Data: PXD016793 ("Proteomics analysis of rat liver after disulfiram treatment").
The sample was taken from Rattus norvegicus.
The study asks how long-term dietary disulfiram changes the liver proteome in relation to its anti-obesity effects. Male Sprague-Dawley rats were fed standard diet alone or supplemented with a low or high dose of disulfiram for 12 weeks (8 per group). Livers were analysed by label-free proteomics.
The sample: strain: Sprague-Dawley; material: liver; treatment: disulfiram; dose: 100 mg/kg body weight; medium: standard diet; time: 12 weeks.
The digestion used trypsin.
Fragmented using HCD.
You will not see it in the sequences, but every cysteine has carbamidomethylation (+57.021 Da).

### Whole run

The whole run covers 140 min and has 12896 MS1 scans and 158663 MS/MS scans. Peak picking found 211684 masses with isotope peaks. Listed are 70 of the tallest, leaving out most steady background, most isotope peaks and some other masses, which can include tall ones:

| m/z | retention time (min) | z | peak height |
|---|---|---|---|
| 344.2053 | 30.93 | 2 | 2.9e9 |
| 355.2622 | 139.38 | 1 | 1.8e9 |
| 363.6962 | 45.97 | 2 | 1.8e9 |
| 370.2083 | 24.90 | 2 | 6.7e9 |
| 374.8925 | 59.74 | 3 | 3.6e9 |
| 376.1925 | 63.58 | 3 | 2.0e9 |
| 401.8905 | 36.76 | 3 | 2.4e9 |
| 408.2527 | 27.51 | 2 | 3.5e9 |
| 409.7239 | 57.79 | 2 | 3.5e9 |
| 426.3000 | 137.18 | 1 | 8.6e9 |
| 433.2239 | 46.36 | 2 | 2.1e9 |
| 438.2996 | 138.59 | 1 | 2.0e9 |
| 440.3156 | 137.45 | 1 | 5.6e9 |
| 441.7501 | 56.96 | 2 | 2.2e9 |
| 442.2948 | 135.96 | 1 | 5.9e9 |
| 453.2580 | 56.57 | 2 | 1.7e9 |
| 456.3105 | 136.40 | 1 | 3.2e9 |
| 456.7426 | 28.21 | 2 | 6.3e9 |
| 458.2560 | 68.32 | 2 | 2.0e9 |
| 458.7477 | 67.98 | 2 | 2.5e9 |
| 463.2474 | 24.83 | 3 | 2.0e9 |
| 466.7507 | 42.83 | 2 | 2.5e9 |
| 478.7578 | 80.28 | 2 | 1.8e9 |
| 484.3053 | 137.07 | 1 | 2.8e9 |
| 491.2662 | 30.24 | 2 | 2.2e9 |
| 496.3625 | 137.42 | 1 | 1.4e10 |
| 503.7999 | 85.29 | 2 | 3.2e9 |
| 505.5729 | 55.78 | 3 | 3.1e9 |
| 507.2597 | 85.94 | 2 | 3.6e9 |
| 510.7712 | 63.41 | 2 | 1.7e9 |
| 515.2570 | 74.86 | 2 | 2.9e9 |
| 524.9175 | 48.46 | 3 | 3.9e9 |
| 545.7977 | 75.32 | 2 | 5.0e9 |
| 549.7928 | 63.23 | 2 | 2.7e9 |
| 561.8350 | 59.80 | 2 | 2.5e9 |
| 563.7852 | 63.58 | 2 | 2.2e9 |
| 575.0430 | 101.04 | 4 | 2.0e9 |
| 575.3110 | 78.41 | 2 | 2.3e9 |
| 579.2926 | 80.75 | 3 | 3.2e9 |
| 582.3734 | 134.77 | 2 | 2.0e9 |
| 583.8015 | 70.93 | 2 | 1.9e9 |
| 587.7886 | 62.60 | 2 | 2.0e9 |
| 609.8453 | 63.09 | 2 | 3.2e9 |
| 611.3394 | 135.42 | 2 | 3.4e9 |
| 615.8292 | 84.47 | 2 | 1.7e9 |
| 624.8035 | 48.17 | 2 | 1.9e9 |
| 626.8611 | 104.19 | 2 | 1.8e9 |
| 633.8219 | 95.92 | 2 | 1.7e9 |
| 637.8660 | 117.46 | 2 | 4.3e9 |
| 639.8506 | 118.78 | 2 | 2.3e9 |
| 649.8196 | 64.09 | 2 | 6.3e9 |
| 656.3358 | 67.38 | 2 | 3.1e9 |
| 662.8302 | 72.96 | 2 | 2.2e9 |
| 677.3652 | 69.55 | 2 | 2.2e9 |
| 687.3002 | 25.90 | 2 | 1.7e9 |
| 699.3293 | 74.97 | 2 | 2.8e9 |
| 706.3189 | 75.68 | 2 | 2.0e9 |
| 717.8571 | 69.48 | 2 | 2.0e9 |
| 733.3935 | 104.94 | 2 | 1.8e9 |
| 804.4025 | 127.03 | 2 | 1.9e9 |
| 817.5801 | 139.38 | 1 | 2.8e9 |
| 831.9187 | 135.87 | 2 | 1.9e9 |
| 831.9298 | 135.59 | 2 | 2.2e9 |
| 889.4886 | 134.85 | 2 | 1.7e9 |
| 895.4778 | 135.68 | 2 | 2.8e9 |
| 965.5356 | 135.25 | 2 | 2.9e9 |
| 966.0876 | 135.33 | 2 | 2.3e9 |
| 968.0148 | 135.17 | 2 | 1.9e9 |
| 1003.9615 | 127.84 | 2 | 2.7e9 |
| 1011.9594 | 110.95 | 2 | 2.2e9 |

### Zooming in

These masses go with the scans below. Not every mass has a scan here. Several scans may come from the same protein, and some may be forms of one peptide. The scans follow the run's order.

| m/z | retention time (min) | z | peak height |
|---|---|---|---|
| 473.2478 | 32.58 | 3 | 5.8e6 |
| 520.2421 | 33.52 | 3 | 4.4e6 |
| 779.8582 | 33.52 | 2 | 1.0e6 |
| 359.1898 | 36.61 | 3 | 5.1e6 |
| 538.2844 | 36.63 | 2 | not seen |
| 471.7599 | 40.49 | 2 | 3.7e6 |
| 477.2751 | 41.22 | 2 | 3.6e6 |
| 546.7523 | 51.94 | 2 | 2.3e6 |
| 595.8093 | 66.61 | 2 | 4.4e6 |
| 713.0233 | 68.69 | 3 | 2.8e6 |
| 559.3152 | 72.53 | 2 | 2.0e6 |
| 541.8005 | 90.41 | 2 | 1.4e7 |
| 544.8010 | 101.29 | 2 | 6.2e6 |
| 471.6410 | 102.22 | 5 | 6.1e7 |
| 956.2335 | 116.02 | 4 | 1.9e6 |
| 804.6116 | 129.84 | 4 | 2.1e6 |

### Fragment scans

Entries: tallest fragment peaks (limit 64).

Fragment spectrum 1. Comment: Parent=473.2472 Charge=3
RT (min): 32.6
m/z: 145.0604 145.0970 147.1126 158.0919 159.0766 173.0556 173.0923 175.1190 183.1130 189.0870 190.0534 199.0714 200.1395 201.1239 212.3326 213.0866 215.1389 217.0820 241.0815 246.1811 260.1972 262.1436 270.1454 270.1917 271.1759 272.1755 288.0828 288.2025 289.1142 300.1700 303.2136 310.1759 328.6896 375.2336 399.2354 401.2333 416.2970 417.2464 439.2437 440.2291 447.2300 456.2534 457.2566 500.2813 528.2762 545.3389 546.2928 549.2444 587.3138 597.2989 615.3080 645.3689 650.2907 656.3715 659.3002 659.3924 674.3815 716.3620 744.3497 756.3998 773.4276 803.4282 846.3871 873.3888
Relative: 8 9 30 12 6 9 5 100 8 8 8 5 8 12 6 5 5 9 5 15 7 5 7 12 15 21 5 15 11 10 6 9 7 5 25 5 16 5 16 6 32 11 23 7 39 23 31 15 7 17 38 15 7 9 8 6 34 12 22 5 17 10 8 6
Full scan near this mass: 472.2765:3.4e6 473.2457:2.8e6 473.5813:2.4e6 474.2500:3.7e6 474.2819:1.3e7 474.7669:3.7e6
Peptide: RLEESEEELRK
Confidence in the match: very high
Fragment assignments: 147.1126 y1, 200.1395 y3-17^2, 270.1917 b2, 303.2136 y2, 328.6896 y5-18^2, 399.2354 b3, 416.2970 y3, 500.2813 a4, 528.2762 b4, 545.3389 y4, 587.3138 a5, 597.2989 b5-18, 615.3080 b5, 656.3715 y5-18, 674.3815 y5, 744.3497 b6, 803.4282 y6, 873.3888 b7

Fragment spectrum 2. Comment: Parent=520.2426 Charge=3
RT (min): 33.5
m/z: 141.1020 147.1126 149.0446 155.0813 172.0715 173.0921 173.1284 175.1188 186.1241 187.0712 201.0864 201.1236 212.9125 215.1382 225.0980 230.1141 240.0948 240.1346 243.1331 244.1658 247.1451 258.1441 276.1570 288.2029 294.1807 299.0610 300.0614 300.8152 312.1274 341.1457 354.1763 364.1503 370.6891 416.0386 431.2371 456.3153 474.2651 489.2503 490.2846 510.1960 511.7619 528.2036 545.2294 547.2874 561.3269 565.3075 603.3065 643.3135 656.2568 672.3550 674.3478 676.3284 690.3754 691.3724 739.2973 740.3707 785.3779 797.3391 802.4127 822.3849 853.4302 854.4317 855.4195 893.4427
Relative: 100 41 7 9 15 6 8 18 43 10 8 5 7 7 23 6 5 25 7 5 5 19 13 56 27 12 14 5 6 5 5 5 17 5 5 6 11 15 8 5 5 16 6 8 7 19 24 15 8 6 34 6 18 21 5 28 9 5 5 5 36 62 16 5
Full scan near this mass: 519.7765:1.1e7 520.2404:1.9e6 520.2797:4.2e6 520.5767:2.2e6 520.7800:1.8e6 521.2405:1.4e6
Peptide: SHSSEQTQAEADLR
Confidence in the match: very high
Fragment assignments: 175.1188 y1, 225.0980 b2, 288.2029 y2, 312.1274 b3, 474.2651 y4, 510.1960 b5-18, 528.2036 b5, 603.3065 y5, 656.2568 b6, 674.3478 y6, 739.2973 b7-18, 785.3779 y7-17, 802.4127 y7

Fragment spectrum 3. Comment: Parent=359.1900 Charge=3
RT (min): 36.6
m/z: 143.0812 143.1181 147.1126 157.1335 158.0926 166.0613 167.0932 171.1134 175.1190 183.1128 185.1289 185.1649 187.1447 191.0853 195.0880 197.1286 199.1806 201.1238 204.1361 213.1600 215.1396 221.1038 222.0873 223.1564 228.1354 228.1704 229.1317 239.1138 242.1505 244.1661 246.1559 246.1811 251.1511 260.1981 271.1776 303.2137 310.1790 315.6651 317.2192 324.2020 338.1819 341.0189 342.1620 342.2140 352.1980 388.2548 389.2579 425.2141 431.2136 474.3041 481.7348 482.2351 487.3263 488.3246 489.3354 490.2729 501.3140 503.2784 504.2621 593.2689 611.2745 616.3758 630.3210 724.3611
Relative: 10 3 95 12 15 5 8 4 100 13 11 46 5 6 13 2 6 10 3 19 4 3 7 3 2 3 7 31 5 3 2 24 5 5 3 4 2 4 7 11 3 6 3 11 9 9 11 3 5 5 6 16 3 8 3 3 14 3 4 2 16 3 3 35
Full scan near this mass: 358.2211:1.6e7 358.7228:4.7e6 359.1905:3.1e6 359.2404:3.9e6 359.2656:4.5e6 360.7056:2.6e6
Peptide: ITHLEGSYR
Confidence in the match: very high
Fragment assignments: 158.0926 y1-17, 175.1190 y1, 187.1447 a2, 197.1286 b2-18, 215.1396 b2, 324.2020 a3, 338.1819 y2, 352.1980 b3, 425.2141 y3, 431.2136 y7^2, 481.7348 y8^2, 482.2351 y4, 593.2689 y5-18, 611.2745 y5, 724.3611 y6

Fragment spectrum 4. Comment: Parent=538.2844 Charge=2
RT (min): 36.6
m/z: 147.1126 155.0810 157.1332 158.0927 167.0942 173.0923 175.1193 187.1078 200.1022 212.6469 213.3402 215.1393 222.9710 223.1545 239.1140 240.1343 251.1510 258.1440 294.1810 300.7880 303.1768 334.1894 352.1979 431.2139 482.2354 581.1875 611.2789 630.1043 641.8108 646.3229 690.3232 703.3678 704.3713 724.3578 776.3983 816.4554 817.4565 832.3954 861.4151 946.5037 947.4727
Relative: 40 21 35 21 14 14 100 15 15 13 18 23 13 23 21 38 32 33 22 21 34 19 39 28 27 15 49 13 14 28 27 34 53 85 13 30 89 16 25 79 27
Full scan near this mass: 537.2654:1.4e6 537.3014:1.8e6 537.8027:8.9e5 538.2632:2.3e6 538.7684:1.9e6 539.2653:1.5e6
Same neutral mass as scan 3, at another charge and at about the same time. Shared peaks include scan 3's b2, b3, y1, y4, y5, y6 and y7^2.
Peptide: ITHLEGSYR
Confidence in the match: high
Fragment assignments: 158.0927 y1-17, 175.1193 y1, 215.1393 b2, 334.1894 b3-18, 352.1979 b3, 431.2139 y7^2, 482.2354 y4, 611.2789 y5, 724.3578 y6, 861.4151 y7

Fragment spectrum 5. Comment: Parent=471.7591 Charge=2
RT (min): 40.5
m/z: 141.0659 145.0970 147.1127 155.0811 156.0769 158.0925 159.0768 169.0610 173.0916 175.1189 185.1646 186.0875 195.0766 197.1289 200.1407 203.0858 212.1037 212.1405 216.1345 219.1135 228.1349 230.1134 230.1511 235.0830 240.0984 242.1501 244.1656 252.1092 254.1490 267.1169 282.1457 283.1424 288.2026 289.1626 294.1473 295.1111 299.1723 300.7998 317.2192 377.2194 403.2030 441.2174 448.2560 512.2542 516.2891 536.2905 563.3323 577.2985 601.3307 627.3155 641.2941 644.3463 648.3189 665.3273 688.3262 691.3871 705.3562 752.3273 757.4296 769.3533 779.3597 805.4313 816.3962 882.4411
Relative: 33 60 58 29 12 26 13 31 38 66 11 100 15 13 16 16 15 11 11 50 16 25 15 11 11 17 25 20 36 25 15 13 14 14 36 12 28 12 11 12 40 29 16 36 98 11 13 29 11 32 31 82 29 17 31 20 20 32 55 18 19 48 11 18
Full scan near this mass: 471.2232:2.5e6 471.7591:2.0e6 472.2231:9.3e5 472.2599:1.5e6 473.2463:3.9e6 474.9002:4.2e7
Peptide: ANLQLNNR
Confidence in the match: very high
Fragment assignments: 158.0925 a2, 169.0610 b2-17, 175.1189 y1, 186.0875 b2, 282.1457 b3-17, 289.1626 y2, 299.1723 b3, 403.2030 y3, 516.2891 y4, 627.3155 y5-17, 644.3463 y5, 757.4296 y6
Another precursor seems to contribute: ATQEAFM(ox)K (2+), giving 147.1127 y1, 173.0916 b2, 294.1473 y2, 441.2174 y3, 512.2542 y4, 641.2941 y5, 769.3533 y6

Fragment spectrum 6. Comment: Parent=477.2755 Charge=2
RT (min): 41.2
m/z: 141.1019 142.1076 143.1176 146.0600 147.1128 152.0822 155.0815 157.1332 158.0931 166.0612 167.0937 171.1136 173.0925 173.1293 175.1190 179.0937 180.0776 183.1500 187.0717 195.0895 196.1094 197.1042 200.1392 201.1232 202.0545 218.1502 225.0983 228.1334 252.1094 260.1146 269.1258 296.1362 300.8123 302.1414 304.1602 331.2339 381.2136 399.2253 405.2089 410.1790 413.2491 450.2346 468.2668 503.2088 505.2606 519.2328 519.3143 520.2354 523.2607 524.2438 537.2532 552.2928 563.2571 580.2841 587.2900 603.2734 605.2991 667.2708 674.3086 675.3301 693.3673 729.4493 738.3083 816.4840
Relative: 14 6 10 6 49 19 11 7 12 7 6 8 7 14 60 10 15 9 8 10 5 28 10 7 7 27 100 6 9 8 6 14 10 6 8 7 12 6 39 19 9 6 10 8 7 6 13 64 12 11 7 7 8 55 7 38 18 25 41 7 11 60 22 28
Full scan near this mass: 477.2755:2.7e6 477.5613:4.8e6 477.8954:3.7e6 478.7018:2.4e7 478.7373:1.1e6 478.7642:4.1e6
Peptide: HSPISTLAK
Confidence in the match: very high
Fragment assignments: 147.1128 y1, 197.1042 a2, 200.1392 y2-18, 201.1232 y2-17, 218.1502 y2, 225.0983 b2, 331.2339 y3, 399.2253 PIST internal, 468.2668 prec-18^2, 519.3143 y5, 605.2991 b6-18, 729.4493 y7, 816.4840 y8
Another precursor seems to contribute: ASHNIGIAM(ox)DTER (3+), giving 175.1190 y1, 296.1362 b3, 304.1602 y2, 405.2089 y3, 410.1790 b4, 520.2354 y4, 523.2607 b5, 580.2841 b6, 667.2708 y5, 693.3673 b7, 738.3083 y6

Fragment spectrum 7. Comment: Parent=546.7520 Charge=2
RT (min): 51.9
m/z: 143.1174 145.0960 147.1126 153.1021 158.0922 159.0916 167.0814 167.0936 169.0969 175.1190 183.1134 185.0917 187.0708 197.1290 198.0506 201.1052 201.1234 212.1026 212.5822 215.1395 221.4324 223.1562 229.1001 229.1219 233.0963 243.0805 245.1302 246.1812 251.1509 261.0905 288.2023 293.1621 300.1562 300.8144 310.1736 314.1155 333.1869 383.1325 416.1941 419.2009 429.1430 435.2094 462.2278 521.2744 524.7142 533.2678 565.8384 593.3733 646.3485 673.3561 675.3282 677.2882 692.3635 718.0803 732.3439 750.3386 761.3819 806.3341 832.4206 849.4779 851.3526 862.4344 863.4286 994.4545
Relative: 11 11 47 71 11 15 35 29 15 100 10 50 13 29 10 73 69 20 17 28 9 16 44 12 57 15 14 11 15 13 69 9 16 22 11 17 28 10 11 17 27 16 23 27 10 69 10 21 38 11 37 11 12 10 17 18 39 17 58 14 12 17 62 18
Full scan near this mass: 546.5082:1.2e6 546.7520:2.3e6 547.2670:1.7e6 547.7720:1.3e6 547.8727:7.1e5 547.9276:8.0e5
Peptide: EMADIAEASR
Confidence in the match: very high
Fragment assignments: 158.0922 y1-17, 175.1190 y1, 233.0963 a2, 243.0805 b2-18, 261.0905 b2, 300.1562 ADI internal, 314.1155 b3-18, 333.1869 y3, 429.1430 b4-18, 462.2278 y4, 533.2678 y5, 646.3485 y6, 761.3819 y7, 832.4206 y8

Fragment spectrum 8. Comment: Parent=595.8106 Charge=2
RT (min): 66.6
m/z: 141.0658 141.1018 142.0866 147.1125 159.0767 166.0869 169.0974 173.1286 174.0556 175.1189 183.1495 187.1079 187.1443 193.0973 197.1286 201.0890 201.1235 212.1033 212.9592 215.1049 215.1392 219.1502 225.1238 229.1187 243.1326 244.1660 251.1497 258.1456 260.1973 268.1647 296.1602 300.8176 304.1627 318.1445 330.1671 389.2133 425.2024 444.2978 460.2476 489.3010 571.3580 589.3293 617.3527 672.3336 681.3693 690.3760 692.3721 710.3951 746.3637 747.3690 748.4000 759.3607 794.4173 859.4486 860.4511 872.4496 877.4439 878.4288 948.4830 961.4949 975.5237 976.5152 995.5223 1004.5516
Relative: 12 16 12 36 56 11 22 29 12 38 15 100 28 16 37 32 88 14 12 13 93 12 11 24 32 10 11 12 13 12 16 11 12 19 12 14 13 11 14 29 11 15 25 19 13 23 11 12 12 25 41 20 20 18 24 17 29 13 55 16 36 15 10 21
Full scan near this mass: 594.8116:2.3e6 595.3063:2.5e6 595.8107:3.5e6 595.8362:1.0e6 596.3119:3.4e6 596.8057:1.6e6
Peptide: ELAEMQTQLK
Confidence in the match: very high
Fragment assignments: 147.1125 y1, 215.1392 a2, 225.1238 b2-18, 243.1326 b2, 260.1973 y2, 296.1602 b3-18, 425.2024 b4-18, 489.3010 y4, 617.3527 y5, 748.4000 y6, 877.4439 y7, 948.4830 y8

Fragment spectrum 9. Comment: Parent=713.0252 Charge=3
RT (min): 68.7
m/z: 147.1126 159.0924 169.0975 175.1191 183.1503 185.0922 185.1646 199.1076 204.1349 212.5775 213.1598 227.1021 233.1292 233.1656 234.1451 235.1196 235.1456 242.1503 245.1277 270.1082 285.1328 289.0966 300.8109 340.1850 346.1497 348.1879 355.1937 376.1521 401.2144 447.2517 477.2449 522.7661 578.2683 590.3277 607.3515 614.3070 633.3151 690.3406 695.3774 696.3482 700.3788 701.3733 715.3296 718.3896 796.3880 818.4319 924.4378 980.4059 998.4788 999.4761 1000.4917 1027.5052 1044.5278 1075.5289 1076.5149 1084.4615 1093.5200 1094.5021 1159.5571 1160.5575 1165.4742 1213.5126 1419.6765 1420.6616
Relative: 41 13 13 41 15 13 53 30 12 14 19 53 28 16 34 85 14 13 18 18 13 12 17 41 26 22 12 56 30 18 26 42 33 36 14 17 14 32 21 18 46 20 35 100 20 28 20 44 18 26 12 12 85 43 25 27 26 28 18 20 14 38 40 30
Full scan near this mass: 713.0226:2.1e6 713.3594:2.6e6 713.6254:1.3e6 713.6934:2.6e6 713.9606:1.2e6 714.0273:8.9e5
Peptide: HPELLQPYDPEKNEVNSK
Confidence in the match: very high
Fragment assignments: 147.1126 y1, 199.1076 PE-28 internal, 227.1021 PE internal, 234.1451 y2, 235.1196 b2, 242.1503 LQ internal, 340.1850 PEL internal, 346.1497 b3-18, 348.1879 y3, 376.1521 PYD internal, 401.2144 y7-17^2, 447.2517 y4, 477.2449 b4, 522.7661 y9^2, 590.3277 b5, 690.3406 y6, 700.3788 b6-18, 718.3896 b6, 818.4319 y7, 1000.4917 y17^2, 1027.5052 y9-17, 1044.5278 y9, 1075.5289 b9-18, 1076.5149 b9-17, 1093.5200 b9, 1159.5571 y10, 1160.5575 y10 13C, 1419.6765 y12

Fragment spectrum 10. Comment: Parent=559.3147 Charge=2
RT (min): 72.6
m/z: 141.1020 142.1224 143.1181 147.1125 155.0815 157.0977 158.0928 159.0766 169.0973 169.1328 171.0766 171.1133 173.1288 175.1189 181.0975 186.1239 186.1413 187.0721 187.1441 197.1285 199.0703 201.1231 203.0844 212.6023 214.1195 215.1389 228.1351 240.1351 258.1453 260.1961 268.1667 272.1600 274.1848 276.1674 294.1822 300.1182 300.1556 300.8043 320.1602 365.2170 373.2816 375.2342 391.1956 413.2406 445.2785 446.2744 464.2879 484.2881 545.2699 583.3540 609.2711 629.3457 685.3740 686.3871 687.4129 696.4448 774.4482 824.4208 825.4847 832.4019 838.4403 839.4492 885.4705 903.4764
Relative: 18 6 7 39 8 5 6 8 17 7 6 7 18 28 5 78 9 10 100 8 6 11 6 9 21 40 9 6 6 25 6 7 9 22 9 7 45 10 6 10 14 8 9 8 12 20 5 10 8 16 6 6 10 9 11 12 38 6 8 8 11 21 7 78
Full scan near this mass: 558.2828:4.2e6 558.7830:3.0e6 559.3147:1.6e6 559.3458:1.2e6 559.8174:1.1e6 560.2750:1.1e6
Peptide: TLESQLATVR
Confidence in the match: very high
Fragment assignments: 158.0928 y1-17, 175.1189 y1, 187.1441 a2, 197.1285 b2-18, 215.1389 b2, 272.1600 ATV internal, 274.1848 y2, 375.2342 y3, 446.2744 y4, 687.4129 y6, 774.4482 y7, 885.4705 y8-18, 903.4764 y8

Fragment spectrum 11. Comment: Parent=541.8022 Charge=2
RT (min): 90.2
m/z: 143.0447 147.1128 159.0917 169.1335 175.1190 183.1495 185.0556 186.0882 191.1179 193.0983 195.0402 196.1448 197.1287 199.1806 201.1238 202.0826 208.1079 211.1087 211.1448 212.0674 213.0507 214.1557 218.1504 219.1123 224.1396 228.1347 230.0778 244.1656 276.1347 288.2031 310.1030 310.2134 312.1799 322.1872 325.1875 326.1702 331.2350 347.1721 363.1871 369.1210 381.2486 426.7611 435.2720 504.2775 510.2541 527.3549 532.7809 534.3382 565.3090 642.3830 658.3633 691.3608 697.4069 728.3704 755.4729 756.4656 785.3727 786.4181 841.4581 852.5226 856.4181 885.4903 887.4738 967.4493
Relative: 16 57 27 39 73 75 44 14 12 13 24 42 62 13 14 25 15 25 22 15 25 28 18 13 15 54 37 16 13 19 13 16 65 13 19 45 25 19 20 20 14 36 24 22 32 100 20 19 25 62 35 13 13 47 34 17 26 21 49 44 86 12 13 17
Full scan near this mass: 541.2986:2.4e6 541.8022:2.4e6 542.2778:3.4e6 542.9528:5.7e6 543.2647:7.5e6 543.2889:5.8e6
Peptide: QILYNYLR
Confidence in the match: high
Fragment assignments: 175.1190 y1, 214.1557 a2, 224.1396 b2-18, 288.2031 y2, 565.3090 y4, 728.3704 y5, 841.4581 y6
Another precursor seems to contribute: DNPLDPVLAK (2+), giving 147.1128 y1, 218.1504 y2, 230.0778 b2, 331.2350 y3, 527.3549 y5, 642.3830 y6, 852.5226 y8

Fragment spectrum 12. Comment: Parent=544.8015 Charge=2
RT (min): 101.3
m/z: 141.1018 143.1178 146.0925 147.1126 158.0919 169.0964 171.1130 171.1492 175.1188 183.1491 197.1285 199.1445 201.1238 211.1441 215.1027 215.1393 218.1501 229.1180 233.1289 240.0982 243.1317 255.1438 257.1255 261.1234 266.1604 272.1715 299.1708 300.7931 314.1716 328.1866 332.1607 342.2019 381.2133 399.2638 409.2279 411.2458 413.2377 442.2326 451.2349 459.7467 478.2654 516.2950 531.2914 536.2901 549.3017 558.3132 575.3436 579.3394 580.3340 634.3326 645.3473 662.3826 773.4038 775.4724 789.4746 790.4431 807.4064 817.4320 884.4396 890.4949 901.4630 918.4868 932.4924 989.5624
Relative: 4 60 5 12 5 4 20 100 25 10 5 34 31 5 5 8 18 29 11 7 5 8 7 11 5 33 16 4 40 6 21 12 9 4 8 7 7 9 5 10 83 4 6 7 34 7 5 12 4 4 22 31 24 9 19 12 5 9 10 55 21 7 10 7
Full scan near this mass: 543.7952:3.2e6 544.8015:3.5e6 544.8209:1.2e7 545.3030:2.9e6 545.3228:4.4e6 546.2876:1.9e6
Peptide: no confident match
Seems to contain ions of: VVDLLAPYAK (2+), giving 147.1126 y1, 199.1445 b2, 218.1501 y2, 314.1716 b3, 381.2133 y3, 478.2654 y4, 549.3017 y5, 662.3826 y6, 775.4724 y7, 890.4949 y8, 989.5624 y9

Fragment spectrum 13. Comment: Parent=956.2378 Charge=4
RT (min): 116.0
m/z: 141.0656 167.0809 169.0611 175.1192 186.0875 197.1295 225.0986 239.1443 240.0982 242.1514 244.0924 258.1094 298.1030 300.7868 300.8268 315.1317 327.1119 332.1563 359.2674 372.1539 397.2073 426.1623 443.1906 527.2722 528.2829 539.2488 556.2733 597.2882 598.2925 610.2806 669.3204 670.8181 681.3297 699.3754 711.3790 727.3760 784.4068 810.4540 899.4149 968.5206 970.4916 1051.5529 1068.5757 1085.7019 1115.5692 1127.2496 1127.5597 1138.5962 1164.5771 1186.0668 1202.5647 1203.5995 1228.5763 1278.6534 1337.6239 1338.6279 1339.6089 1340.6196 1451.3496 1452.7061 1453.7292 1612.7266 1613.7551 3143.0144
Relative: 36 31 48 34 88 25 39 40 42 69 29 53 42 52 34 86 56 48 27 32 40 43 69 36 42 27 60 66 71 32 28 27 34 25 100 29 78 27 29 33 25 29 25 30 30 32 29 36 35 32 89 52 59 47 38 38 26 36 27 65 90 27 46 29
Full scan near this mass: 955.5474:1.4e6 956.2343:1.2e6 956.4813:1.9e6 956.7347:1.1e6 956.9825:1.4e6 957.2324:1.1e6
Peptide: no peptide assigned

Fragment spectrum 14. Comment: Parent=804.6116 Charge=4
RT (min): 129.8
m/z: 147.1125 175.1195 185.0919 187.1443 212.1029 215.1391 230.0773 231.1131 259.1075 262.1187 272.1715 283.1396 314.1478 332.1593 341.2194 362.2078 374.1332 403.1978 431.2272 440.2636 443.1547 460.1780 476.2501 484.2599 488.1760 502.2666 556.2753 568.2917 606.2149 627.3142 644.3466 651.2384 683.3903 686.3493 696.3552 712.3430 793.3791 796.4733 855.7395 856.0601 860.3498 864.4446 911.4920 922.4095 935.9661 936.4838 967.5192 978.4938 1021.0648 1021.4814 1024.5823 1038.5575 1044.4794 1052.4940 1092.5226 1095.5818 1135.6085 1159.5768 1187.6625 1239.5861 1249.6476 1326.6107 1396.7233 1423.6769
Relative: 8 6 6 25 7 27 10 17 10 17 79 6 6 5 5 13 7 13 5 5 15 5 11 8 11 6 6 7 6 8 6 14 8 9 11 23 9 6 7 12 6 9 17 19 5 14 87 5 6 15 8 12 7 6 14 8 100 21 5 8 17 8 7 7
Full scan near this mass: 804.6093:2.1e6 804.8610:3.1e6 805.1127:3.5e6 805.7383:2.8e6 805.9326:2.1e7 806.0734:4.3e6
Peptide: (pyro)-QFDNYGEEFTMHDTIGCYLDIDKGHVK
Confidence in the match: high
Fragment assignments: 147.1125 y1, 231.1131 a2, 259.1075 b2, 374.1332 b3, 440.2636 y4, 488.1760 b4, 651.2384 b5, 683.3903 y6, 796.4733 y7, 855.7395 y22^3, 911.4920 y8, 935.9661 y16^2, 1024.5823 y9, 1187.6625 y10

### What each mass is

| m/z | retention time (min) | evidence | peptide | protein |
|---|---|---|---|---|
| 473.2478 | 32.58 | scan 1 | RLEESEEELRK | Cgnl1 |
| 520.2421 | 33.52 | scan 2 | SHSSEQTQAEADLR | Cgnl1 |
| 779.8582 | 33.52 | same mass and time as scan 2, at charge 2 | SHSSEQTQAEADLR | Cgnl1 |
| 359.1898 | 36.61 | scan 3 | ITHLEGSYR | Cgnl1 |
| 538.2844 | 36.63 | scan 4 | ITHLEGSYR | Cgnl1 |
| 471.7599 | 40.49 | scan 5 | ANLQLNNR | Cgnl1 |
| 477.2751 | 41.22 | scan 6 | HSPISTLAK | Cgnl1 |
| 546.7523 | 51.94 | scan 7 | EMADIAEASR | Cgnl1 |
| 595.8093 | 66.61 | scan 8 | ELAEMQTQLK | Cgnl1 |
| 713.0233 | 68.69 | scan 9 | HPELLQPYDPEKNEVNSK | Cgnl1 |
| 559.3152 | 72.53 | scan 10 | TLESQLATVR | Cc2d1b |
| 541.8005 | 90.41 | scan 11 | QILYNYLR | Cgnl1 |
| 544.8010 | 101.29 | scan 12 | unknown | - |
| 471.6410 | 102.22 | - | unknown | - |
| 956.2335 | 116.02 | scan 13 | unknown | - |
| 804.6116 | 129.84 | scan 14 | (pyro)-QFDNYGEEFTMHDTIGCYLDIDKGHVK | Ddx1 |

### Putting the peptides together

- Scans 1, 2, 3, 4, 5, 6, 7, 8, 9 and 11: 9 peptides of Cingulin-like 1 (Cgnl1, A0ABK0LKA5). These scans cover residues 148-165, 437-445, 550-557, 664-674, 803-816, 949-958, 978-987, 1126-1134 and 1163-1170 of its 1294 residues.